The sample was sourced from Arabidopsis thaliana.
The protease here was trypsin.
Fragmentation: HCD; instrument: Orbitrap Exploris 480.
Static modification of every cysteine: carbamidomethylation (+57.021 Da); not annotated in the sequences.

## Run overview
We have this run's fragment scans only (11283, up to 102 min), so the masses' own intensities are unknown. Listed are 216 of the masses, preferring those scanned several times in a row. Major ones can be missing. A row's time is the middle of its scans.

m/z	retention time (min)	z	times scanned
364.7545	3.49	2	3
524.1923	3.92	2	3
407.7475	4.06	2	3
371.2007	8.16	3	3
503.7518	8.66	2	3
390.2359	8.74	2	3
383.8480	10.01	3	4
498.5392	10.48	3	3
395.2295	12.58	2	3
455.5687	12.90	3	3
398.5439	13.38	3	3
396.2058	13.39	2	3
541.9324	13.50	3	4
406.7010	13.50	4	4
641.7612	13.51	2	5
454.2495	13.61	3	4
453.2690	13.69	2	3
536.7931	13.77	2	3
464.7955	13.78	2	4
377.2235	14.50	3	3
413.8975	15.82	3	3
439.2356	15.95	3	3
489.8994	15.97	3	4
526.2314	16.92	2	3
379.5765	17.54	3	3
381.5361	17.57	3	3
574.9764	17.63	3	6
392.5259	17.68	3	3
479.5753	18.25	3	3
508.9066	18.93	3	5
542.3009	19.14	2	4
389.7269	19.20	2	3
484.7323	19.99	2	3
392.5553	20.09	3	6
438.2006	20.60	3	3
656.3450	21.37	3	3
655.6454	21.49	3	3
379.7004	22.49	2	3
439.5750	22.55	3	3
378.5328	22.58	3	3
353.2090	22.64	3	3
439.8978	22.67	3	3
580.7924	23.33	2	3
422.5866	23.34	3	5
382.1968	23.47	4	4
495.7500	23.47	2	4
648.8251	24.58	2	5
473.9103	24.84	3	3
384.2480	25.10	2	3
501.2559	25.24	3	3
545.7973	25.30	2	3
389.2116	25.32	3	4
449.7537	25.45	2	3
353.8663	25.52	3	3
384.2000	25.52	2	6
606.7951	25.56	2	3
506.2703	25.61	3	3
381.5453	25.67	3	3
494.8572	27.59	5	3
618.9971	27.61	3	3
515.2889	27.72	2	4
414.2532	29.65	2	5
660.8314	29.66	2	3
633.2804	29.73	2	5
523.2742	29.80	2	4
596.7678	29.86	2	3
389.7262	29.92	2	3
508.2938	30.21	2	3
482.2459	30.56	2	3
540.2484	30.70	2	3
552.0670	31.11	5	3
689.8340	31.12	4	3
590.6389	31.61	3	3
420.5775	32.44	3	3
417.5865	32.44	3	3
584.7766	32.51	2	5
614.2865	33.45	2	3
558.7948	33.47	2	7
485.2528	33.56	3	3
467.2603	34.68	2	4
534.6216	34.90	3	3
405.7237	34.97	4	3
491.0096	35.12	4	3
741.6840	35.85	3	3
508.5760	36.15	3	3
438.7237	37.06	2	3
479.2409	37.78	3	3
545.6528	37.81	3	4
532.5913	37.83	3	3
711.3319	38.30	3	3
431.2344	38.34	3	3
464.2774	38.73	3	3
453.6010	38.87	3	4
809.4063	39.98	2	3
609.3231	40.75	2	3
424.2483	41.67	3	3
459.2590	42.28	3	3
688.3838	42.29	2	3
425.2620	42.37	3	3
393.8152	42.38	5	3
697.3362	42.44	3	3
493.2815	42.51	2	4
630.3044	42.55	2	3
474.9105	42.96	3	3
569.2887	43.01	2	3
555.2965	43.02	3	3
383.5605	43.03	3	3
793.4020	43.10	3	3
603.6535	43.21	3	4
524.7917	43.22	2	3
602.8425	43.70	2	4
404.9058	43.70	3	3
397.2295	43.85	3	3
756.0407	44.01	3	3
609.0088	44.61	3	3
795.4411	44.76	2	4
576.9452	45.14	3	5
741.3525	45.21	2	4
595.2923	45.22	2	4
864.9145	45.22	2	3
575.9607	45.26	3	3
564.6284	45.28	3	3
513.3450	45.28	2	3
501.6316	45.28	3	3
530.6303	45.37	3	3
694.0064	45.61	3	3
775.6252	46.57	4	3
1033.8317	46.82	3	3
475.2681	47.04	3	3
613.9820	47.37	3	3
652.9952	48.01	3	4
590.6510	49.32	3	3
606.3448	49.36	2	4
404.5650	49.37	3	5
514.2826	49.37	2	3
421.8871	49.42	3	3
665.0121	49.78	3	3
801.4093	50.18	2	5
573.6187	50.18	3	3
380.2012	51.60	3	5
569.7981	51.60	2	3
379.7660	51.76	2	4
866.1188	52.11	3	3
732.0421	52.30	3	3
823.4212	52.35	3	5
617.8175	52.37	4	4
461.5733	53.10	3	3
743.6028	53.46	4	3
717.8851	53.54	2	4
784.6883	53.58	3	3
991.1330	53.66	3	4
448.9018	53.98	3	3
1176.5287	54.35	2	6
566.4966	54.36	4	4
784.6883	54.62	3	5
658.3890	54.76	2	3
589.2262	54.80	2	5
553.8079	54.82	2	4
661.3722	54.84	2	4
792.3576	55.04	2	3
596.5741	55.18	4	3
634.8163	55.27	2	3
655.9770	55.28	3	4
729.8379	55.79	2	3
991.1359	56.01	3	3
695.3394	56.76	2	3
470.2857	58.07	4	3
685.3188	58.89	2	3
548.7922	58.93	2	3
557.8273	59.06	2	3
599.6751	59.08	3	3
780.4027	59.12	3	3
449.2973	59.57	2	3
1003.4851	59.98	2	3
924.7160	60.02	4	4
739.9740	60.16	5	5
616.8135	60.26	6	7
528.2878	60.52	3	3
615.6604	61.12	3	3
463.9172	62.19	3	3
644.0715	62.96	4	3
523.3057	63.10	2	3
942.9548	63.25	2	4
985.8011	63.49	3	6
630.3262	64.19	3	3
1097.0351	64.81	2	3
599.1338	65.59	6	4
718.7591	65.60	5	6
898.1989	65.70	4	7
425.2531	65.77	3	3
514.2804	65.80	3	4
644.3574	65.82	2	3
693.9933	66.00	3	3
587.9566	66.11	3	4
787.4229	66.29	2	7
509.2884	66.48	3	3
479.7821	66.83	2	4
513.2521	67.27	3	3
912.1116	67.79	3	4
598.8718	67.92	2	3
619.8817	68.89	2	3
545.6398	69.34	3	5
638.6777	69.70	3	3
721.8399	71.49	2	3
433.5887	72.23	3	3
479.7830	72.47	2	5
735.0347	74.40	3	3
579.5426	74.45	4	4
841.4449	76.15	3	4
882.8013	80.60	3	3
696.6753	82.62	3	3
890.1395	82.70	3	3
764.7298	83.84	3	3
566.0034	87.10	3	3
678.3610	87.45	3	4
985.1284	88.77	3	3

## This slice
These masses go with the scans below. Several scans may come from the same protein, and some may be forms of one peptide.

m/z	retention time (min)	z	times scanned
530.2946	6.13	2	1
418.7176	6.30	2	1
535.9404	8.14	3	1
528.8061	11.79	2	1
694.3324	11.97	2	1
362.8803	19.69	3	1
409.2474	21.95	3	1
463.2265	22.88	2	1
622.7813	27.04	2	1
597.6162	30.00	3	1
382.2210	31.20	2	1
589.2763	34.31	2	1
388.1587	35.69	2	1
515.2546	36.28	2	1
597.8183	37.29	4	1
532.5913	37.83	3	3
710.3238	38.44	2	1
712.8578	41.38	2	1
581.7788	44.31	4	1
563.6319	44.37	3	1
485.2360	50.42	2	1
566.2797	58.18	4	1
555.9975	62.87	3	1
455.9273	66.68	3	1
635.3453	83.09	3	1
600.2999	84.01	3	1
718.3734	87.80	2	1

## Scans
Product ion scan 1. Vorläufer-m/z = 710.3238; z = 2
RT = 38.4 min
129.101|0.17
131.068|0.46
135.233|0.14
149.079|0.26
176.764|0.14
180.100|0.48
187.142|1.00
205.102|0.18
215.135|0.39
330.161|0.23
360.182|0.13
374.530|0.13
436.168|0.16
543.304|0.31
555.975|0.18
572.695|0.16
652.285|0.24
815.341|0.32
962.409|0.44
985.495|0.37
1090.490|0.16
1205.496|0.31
Fragment ions: a2 187.142; b2 215.135; b3 330.161; y6 652.285; y7 815.341; y8 962.409; y9 1090.490; y10 1205.496
Top candidate: TLDQFYSRDSTS (0.90)
Protein: V-type proton ATPase subunit B3 (VHA-B3, Q8W4E2) (or a close relative)

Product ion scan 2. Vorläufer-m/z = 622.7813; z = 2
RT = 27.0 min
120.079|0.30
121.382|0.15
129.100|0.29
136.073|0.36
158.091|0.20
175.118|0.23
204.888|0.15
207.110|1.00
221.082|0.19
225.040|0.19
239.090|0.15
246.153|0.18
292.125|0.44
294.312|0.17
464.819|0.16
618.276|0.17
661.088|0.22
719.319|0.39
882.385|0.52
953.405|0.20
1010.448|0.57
Fragment ions: F immonium 120.079; Y immonium 136.073; y1-NH3 158.091; y1 175.118; a2 207.110; y2 246.153; b3 292.125; y5 618.276; y6 719.319; y7 882.385; y9 1010.448
Top candidate: SFGAYTENEAR (0.99)
Protein: Putative gamma-glutamylcyclotransferase At3g02910 (At3g02910, Q9M8T3)

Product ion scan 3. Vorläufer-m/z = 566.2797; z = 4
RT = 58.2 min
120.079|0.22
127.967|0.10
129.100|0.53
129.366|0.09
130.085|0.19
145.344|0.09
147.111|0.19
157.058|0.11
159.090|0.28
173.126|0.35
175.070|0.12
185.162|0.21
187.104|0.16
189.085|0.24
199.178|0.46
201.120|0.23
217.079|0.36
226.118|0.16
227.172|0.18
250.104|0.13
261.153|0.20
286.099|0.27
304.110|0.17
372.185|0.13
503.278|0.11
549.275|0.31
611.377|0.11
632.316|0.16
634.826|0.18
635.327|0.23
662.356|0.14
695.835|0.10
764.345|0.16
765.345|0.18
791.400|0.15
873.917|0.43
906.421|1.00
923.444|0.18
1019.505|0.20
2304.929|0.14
Fragment ions: y1-H2O 129.100; y1-NH3 130.085; y1 147.111; W immonium 159.090; a2 173.126; b2 201.120; y2 261.153; SSE-H2O internal 286.099; SSE internal 304.110; y3-H2O 372.185; y4 503.278; y5 632.316; y14²⁺ 873.917; y15²⁺ 923.444
Top candidate: LSSEVGWNHYDTIKELENK (0.90)
Protein: Large ribosomal subunit protein uL13z (RPL13AA, Q9SFU1)

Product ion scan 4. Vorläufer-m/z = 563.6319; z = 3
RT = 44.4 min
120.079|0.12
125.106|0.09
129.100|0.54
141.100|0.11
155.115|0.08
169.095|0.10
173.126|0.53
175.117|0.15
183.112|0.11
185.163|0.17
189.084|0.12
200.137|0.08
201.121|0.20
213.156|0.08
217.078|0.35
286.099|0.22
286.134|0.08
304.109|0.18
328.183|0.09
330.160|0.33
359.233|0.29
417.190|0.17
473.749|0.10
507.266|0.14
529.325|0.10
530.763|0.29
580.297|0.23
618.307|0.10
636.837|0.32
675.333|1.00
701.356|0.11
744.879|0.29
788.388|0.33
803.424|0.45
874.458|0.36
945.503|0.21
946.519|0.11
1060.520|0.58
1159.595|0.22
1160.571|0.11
Fragment ions: a2 173.126; y1 175.117; b2-H2O 183.112; LV-CO internal 185.163; SE-CO internal 189.084; AK internal 200.137; b2 201.121; LV internal 213.156; SE internal 217.078; SSE-H2O internal 286.099; VDA internal 286.134; SSE internal 304.109; LVD internal 328.183; SEL internal 330.160; y3 359.233; b4 417.190; y11²⁺ 530.763; y12²⁺ 580.297; y6 618.307; y13²⁺ 636.837; y7 675.333; y14²⁺ 701.356; y15²⁺ 744.879; y16²⁺ 788.388; y8 803.424; y9 874.458; y10 945.503; y11 1060.520; y12 1159.595
Top candidate: LSSELVDAAKGSGDAIR (0.99)
Protein: Small ribosomal subunit protein uS7cz/uS7cy (rps7-A, P61841)

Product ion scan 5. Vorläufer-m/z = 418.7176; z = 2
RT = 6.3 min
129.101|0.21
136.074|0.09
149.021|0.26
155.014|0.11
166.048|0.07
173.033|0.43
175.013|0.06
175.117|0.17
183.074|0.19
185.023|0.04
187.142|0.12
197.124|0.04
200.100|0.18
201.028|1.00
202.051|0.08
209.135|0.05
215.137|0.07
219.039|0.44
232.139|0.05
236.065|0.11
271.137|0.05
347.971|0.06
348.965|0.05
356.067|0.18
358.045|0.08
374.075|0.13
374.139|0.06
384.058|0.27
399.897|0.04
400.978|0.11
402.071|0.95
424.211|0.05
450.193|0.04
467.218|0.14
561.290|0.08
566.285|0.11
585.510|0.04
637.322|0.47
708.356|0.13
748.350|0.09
Fragment ions: Y immonium 136.074; y1 175.117; b2-NH3 183.074; b2 200.100; b3 271.137; y3-NH3 450.193; y3 467.218; y4 566.285; y5 637.322; y6-NH3 748.350
Top candidate: AQAVYER (0.95)
Protein: Large ribosomal subunit protein uL13z (RPL13AA, Q9SFU1)

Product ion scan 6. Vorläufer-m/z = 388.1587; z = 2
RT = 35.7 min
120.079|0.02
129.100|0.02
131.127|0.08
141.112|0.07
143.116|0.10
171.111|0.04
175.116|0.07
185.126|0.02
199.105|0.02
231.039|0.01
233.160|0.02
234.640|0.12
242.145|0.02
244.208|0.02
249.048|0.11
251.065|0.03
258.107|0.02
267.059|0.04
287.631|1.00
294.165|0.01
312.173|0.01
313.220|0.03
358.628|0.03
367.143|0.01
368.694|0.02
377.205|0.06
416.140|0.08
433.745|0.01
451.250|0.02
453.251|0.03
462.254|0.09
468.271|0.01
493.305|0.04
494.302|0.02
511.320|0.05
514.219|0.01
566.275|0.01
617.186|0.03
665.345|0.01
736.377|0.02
Fragment ions: none made
Top candidate: no confident match

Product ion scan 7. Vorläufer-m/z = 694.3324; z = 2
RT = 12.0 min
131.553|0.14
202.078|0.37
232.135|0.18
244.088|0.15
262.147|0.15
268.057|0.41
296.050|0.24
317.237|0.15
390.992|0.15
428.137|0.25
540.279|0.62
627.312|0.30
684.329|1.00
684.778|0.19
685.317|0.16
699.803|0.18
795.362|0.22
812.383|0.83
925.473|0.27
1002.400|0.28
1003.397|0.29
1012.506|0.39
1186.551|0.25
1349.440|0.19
Fragment ions: b2 202.078; y2 232.135; y6 540.279; y7 627.312; y8 684.329; prec-H2O²⁺ 685.317; y9-NH3 795.362; y9 812.383; y10 925.473; y11 1012.506; y13 1186.551
Top candidate: SNSSSIQGSPGGPGR (0.90)
Protein: RRM domain-containing protein (C24_LOCUS11950, A0A5S9XA36)

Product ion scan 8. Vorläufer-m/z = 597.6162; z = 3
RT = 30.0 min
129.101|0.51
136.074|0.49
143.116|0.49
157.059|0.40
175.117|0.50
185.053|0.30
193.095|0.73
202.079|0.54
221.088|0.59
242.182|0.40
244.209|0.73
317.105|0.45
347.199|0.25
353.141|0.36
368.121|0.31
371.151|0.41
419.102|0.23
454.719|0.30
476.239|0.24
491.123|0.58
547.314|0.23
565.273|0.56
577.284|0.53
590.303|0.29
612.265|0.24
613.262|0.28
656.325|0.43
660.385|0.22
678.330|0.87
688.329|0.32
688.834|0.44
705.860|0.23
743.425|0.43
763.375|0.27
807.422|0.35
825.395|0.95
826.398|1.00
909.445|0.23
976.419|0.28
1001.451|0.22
Fragment ions: y1 175.117; b2-NH3 185.053; b2 202.079; b3 317.105; y3 347.199; y5 547.314; y12-CH4SO²⁺ 656.325; y12²⁺ 688.329; y12²⁺ M+1 688.834; y7 807.422
Top candidate: SNDVDQTSHM[Oxidation]LTVATR (0.90)
Protein: Ubiquitin carboxyl-terminal hydrolase 6 (UBP6, Q949Y0)
Likely co-fragmented peptide: GYM[Oxidation]FTTTAER (2+), giving b2 221.088; b3 368.121; y4 476.239; y5 577.284; y6 678.330; y7 825.395

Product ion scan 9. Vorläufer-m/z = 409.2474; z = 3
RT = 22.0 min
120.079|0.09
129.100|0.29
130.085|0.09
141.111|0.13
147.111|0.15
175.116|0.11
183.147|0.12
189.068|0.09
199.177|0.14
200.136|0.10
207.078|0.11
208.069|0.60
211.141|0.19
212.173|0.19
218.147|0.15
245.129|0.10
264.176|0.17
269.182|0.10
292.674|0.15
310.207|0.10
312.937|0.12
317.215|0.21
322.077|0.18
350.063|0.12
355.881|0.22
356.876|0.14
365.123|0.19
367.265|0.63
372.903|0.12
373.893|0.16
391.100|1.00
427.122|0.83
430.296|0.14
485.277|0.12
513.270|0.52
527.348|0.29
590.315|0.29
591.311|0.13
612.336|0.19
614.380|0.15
Fragment ions: b2-NH3²⁺ 120.079; y1-H2O 129.100; y1-NH3 130.085; y1 147.111; y2-H2O 200.136; y2 218.147; y5²⁺ 264.176; PIV internal 310.207; y3 317.215; y4 430.296; a4 485.277; b4 513.270; y5 527.348; b5 612.336; y6 614.380
Top candidate: VRQEVSPIVAK (0.99)
Protein: Transportin-1 (TRN1, Q8H0U4)

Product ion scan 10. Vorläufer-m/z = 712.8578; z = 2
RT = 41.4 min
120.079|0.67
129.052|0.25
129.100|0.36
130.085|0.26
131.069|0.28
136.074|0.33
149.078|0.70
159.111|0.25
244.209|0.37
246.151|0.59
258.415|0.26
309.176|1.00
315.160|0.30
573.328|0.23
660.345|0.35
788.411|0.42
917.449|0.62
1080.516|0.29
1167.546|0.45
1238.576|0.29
Fragment ions: Y immonium 136.074; a2 159.111; y2 246.151; y5 573.328; y7 788.411; y8 917.449; y9 1080.516; y10 1167.546; y11 1238.576
Top candidate: VSASYEQSLVDAR (0.90)
Protein: Similarity to transcription regulator (Q9FK48)

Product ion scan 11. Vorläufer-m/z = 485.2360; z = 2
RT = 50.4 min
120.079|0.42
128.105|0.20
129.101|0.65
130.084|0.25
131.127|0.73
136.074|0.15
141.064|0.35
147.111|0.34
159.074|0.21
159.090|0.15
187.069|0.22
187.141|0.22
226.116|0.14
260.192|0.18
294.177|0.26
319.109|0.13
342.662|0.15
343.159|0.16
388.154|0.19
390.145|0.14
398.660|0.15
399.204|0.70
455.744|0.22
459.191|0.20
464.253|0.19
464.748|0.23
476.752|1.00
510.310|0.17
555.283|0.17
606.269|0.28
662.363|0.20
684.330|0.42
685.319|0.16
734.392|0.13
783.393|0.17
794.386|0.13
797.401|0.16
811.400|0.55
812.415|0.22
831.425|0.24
Fragment ions: F immonium 120.079; y1-H2O 129.101; y1-NH3 130.084; y1 147.111; a2 159.074; b2 187.069; y2 294.177; VEN internal 343.159; y4 555.283; y5 684.330; y6 783.393
Top candidate: ADVENFFK (0.99)
Protein: Nucleolin 1 (NUCL1, Q9FVQ1)

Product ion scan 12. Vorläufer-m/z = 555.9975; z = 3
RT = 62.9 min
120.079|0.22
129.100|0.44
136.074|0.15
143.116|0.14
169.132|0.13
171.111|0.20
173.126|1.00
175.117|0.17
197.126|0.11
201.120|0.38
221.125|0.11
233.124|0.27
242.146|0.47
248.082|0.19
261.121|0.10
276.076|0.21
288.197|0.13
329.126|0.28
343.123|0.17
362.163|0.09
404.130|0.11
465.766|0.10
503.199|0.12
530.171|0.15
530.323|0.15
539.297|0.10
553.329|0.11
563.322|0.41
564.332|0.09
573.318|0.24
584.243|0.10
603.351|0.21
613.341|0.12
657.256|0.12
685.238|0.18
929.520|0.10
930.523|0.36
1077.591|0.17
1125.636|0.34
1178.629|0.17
Fragment ions: y1-H2O 129.100; a2 173.126; b2 201.120; VAA internal 242.146; PVDKL internal 553.329; y10²⁺ 563.322; y5 573.318; y8 929.520; y10 1125.636
Top candidate: TVVAAVPVDKLPLESK (0.90)
Protein: Large ribosomal subunit protein cL37 (PSRP5, Q9LER7)

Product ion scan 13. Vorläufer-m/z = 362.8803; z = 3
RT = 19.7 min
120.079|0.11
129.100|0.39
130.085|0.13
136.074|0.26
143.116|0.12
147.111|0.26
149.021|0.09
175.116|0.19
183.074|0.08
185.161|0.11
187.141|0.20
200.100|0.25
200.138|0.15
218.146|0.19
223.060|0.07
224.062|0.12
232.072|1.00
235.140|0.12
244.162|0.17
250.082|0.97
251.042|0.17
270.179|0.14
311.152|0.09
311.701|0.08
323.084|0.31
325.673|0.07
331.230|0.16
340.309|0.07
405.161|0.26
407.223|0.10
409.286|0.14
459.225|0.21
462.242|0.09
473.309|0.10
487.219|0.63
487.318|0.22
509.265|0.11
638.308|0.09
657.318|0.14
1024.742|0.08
Fragment ions: y1-H2O 129.100; y1-NH3 130.085; y1 147.111; y2-H2O 200.138; y2 218.146; y5²⁺ 244.162; IGV internal 270.179; y3 331.230; a5 459.225; b10-NH3²⁺ 462.242; b5 487.219; y5 487.318; b7 657.318
Top candidate: SRGGEIGVIAK (0.99)
Protein: Plastidial pyruvate kinase 1, chloroplastic (PKP1, Q9LIK0)

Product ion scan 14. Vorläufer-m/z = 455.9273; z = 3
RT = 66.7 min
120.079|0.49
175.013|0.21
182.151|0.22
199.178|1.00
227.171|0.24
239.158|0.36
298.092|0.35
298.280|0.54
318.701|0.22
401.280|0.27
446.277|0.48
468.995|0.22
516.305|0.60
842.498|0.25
Fragment ions: a2 199.178; b2 227.171; y3 401.280; y4 516.305; y7 842.498
Top candidate: IICHNLVDLLR (0.90)
Protein: Protein REDUCED CHLOROPLAST COVERAGE 1 (REC1, F4HS99)

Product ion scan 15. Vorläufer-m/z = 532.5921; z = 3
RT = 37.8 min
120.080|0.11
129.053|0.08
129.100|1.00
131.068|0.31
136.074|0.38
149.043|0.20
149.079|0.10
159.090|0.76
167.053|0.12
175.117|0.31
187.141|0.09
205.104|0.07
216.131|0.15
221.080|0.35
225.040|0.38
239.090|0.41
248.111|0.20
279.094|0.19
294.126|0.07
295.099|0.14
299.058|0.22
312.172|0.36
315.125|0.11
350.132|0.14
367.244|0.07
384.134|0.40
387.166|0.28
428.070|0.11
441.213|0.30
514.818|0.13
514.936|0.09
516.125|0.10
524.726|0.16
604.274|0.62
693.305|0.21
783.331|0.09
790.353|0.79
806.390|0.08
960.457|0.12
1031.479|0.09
Fragment ions: Y immonium 136.074; W immonium 159.090; y1 175.117; b2 216.131; YD internal 279.094; y4-NH3²⁺ 294.126; y2 312.172; DAAG internal 315.125; y5-NH3²⁺ 387.166; y3 441.213; y4 604.274; b7 693.305; y5 790.353; b8 806.390; y7 960.457; y8 1031.479
Top candidate: SKYDAAGIWYEHR (0.99)
Protein: Cytosolic isocitrate dehydrogenase [NADP] (CICDH, Q9SRZ6)

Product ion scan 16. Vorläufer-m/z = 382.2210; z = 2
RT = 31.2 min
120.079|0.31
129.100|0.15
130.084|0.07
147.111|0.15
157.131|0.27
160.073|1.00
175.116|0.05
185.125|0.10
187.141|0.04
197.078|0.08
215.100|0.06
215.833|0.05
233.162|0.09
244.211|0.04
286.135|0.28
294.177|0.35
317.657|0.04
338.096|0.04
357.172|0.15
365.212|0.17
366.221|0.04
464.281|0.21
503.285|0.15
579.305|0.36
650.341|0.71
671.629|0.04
Fragment ions: F immonium 120.079; y1-H2O 129.100; y1-NH3 130.084; y1 147.111; a2 157.131; b2 185.125; DV internal 215.100; ADV internal 286.135; y2 294.177; ADVA internal 357.172; y3 365.212; y4 464.281; y5 579.305; y6 650.341
Top candidate: IADVAFK (0.99)
Protein: ATP synthase subunit d, mitochondrial (At3g52300, Q9FT52)

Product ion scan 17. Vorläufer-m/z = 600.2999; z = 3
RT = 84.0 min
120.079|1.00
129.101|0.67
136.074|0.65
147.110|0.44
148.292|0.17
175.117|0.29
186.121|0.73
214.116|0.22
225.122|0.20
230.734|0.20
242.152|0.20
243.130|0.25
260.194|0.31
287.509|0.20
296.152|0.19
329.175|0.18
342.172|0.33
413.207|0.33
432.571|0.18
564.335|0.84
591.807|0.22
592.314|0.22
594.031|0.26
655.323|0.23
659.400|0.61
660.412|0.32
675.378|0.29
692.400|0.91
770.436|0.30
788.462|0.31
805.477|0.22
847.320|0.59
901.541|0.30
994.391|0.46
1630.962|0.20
Fragment ions: F immonium 120.079; Y immonium 136.074; y1 175.117; y5-NH3 675.378; y5 692.400; y6-NH3 788.462; y6 805.477; b7 847.320; b8 994.391
Top candidate: KSEEEEDFLQYLLR (0.90)
Protein: Cytochrome P450, family 706, subfamily A, polypeptide 1 (CYP706A1, F4JLY4)

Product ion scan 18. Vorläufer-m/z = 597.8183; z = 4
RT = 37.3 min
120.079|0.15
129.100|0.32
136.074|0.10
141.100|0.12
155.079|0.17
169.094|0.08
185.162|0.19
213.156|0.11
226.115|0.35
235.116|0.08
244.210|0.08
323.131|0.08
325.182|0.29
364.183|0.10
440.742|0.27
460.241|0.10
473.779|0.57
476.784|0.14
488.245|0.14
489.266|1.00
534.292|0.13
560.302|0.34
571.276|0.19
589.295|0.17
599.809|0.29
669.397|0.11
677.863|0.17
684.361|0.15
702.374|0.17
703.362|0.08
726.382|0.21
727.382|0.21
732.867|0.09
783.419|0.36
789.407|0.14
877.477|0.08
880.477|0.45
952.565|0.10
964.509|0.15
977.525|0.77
Fragment ions: F immonium 120.079; Y immonium 136.074; b9-H2O²⁺ 460.241; y4 534.292; y10²⁺ 599.809; y13²⁺ 726.382; y7 877.477; y8 964.509
Top candidate: EAVKHFGPAPGVPHSNTKPYVR (0.60); or something unlisted (0.40)
Protein: Large ribosomal subunit protein eL18x (RPL18C, Q940B0), if the peptide is right

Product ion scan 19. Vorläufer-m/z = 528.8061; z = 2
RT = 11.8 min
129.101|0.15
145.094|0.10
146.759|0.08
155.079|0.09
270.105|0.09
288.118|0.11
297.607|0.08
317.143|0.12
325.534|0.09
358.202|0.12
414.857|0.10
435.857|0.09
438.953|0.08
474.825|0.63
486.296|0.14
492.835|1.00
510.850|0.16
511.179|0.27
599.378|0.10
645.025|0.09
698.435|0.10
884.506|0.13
Fragment ions: y1-H2O 129.101; a2 145.094; b2-H2O 155.079; b3-H2O 270.105; b3 288.118; y4 358.202; y5 486.296; y6 599.378; y9 884.506
Top candidate: ATDAVIKGPGK (0.99)
Protein: Cytosolic isocitrate dehydrogenase [NADP] (CICDH, Q9SRZ6)

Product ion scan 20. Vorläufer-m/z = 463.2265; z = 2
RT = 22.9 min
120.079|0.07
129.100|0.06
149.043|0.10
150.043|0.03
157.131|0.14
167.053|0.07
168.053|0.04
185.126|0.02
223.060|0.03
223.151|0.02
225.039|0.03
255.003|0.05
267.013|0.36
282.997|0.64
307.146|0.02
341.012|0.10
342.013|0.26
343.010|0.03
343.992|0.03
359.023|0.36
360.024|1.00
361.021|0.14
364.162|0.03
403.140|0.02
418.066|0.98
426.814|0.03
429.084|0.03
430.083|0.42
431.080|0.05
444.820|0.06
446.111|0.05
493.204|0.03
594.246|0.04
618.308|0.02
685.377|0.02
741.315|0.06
Fragment ions: F immonium 120.079; y1-H2O 129.100; a2 157.131; b2 185.126; y2 307.146; y3 364.162; y4 493.204; y5 594.246; y6 741.315
Top candidate: AIFTEGCK (0.90)
Protein: Chaperonin CPN60-like 1, mitochondrial (At2g33210, Q8L7B5)

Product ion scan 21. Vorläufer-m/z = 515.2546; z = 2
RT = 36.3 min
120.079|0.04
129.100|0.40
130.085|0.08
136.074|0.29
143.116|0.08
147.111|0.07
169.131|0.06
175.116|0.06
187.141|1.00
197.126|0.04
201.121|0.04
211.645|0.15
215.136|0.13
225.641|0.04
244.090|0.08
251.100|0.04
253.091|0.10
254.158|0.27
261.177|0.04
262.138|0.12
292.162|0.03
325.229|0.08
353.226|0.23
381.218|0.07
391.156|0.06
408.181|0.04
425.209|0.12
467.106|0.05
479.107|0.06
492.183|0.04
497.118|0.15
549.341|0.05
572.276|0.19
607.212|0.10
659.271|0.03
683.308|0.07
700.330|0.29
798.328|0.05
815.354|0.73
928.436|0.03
Compared with scan 1, the neutral mass is about 390.14 Da lighter. Recurring here: scan 1's b2. Moved by the same mass: scan 1's y7 to 425.209 (y3 here), y8 to 572.276 (y4 here), y10 to 815.354 (y6 here).
Fragment ions: F immonium 120.079; Y immonium 136.074; y1 175.116; a2 187.141; b2-H2O 197.126; b2 215.136; DQ internal 244.090; YS internal 251.100; DQF internal 391.156; y6²⁺ 408.181; y3 425.209; y4 572.276; y5-NH3 683.308; y5 700.330; y6-NH3 798.328; y6 815.354; y7 928.436
Top candidate: TLDQFYSR (0.99)
Protein: V-type proton ATPase subunit B3 (VHA-B3, Q8W4E2) (or a close relative)

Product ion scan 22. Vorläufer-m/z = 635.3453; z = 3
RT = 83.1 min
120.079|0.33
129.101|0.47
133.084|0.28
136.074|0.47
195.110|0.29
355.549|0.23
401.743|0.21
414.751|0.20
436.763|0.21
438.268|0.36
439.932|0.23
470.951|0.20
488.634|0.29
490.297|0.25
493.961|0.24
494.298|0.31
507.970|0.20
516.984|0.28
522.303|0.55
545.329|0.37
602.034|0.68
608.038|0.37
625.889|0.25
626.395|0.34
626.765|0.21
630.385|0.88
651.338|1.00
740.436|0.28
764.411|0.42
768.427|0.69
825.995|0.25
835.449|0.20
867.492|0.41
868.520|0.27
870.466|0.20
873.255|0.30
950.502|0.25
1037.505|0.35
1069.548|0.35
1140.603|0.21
Fragment ions: F immonium 120.079; y4 522.303; y5 651.338; a7 740.436; y6 764.411; b7 768.427; y7 835.449; b8 867.492; y9 1037.505; b10 1069.548; b11 1140.603
Top candidate: AQLREGLVSDAIESFIR (0.90)
Protein: Clathrin heavy chain 1 (CHC1, Q0WNJ6) (or a close relative)

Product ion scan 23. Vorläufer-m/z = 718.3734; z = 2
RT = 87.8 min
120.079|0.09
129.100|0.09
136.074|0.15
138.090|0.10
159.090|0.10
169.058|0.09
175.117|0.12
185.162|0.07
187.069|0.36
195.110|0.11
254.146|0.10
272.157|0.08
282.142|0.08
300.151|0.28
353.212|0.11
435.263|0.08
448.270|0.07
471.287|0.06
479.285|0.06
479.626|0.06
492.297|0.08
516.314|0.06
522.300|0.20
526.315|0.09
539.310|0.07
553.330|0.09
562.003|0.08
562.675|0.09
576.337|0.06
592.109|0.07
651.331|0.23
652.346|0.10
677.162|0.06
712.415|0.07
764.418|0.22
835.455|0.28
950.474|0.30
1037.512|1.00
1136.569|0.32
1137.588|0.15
Compared with scan 22, this peptide measures about 468.28 Da lighter. Recurring here: scan 22's y4, y5, y6, y7 and y9. Moved by the same mass: scan 22's b7 to 300.151 (b3 here).
Fragment ions: F immonium 120.079; b2-H2O 169.058; y1 175.117; b2 187.069; a3 272.157; b3-H2O 282.142; b3 300.151; y3 435.263; y4 522.300; y5 651.331; y6 764.418; y7 835.455; y8 950.474; y9 1037.512; y10 1136.569
Top candidate: EGLVSDAIESFIR (0.99)
Protein: Clathrin heavy chain 1 (CHC1, Q0WNJ6) (or a close relative)

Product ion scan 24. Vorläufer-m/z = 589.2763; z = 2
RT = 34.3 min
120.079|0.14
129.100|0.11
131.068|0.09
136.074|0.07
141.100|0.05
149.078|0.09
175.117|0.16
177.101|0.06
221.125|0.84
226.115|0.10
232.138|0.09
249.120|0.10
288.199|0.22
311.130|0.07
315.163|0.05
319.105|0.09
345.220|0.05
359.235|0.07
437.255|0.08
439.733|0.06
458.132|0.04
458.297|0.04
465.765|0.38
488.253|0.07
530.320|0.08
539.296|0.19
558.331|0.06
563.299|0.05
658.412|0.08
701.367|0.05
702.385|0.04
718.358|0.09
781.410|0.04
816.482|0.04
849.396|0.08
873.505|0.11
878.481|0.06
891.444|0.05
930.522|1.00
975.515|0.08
Fragment ions: y1 175.117; y2 232.138; b3-H2O 311.130; y3 345.220; y5 558.331; y6 718.358; y7 849.396
Top candidate: EAQMCNVLGR (0.90)
Protein: Transmembrane 9 superfamily member 9 (TMN9, Q9C5N2)

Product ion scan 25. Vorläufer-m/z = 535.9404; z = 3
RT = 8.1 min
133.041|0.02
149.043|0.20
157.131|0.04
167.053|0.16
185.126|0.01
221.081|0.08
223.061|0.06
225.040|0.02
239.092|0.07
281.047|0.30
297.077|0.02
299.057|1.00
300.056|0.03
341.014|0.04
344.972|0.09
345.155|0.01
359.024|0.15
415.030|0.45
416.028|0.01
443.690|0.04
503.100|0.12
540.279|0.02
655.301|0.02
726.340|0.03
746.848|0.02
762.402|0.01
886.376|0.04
Fragment ions: y6 762.402
Top candidate: IGGASETEVSEKKDR (0.60); or something unlisted (0.40)
Protein: Chaperonin CPN60-like 1, mitochondrial (At2g33210, Q8L7B5), if the peptide is right

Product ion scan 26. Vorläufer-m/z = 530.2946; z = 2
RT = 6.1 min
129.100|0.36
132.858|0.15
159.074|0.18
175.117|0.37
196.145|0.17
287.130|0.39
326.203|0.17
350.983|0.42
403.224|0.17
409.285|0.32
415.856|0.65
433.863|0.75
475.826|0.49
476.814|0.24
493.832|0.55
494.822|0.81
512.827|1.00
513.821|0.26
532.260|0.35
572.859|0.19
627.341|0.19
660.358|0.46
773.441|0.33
Fragment ions: b2 159.074; y1 175.117; b3 287.130; y3 403.224; y4 532.260; y5 660.358; y6 773.441
Top candidate: TGQIKEVER (0.99)
Protein: Clathrin heavy chain 1 (CHC1, Q0WNJ6) (or a close relative)

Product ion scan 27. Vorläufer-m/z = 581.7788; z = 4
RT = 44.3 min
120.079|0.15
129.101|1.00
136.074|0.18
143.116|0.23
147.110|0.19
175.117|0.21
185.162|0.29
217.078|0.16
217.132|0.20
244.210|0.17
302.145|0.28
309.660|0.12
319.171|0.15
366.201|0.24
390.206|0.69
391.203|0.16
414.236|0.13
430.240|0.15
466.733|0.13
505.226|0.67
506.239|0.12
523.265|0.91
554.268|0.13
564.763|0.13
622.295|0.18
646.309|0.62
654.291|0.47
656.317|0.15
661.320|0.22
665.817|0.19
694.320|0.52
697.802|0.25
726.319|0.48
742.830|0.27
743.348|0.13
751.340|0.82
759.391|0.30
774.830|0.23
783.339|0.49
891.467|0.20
Fragment ions: F immonium 120.079; y1 175.117; b2 217.078; y3-NH3 302.145; y3 319.171; y4 390.206; KPFG internal 430.240; y5 505.226; y10²⁺ 523.265; y12-CH4SO²⁺ 622.295; b6 646.309; y12²⁺ 654.291; y7 661.320; y14-CH4SO²⁺ 694.320; y13²⁺ 697.802; y14²⁺ 726.319; y15-CH4SO²⁺ 751.340; b7 759.391; y15-NH3²⁺ 774.830; y15²⁺ 783.339
Top candidate: TDKPFGINGSM[Oxidation]DLRDGVDASGR (0.90)
Protein: Photosystem II 10 kDa polypeptide, chloroplastic (PSBR, P27202)

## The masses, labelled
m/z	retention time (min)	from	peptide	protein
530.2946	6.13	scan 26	TGQIKEVER	CHC1 (or a close relative)
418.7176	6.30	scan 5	AQAVYER	RPL13AA
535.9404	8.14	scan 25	IGGASETEVSEKKDR (uncertain)	At2g33210, if the peptide is right
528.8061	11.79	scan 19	ATDAVIKGPGK	CICDH
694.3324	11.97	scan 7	SNSSSIQGSPGGPGR	RRM domain-containing protein (A0A5S9XA36)
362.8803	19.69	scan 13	SRGGEIGVIAK	PKP1
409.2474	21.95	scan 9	VRQEVSPIVAK	TRN1
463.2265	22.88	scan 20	AIFTEGCK	At2g33210
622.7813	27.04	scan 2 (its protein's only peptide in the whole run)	SFGAYTENEAR	At3g02910 (rests on one peptide)
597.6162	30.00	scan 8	SNDVDQTSHM[Oxidation]LTVATR	UBP6
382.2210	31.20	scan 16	IADVAFK	At3g52300
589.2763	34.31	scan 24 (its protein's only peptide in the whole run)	EAQMCNVLGR	TMN9 (rests on one peptide)
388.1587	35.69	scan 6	not assigned	-
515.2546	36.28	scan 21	TLDQFYSR	VHA-B3 (or a close relative)
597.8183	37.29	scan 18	EAVKHFGPAPGVPHSNTKPYVR (uncertain)	RPL18C, if the peptide is right
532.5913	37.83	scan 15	SKYDAAGIWYEHR	CICDH
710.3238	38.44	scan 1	TLDQFYSRDSTS	VHA-B3 (or a close relative)
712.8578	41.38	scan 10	VSASYEQSLVDAR	Similarity to transcription regulator (Q9FK48)
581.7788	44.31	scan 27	TDKPFGINGSM[Oxidation]DLRDGVDASGR	PSBR
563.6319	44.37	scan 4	LSSELVDAAKGSGDAIR	rps7-A
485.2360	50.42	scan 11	ADVENFFK	NUCL1
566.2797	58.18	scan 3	LSSEVGWNHYDTIKELENK	RPL13AA
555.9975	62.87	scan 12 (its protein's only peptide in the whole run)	TVVAAVPVDKLPLESK	PSRP5 (rests on one peptide)
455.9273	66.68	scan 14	IICHNLVDLLR	REC1
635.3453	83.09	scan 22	AQLREGLVSDAIESFIR	CHC1 (or a close relative)
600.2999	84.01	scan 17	KSEEEEDFLQYLLR	CYP706A1
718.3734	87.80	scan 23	EGLVSDAIESFIR	CHC1 (or a close relative)

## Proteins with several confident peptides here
- Scans 1 and 21: 2 peptides of V-type proton ATPase subunit B3 (VHA-B3, Q8W4E2). These scans cover residues 476-487 of its 487 residues. Each could also come from a close relative.
- Scans 3 and 5: 2 peptides of Large ribosomal subunit protein uL13z (RPL13AA, Q9SFU1). These scans cover residues 146-164 and 169-175 of its 206 residues.
- Scans 15 and 19: 2 peptides of Cytosolic isocitrate dehydrogenase [NADP] (CICDH, Q9SRZ6). These scans cover residues 143-153 and 237-249 of its 410 residues.
- Scans 22, 23 and 26: 3 peptides of Clathrin heavy chain 1 (CHC1, Q0WNJ6). These scans cover residues 752-760 and 1128-1144 of its 1705 residues. Each could also come from a close relative.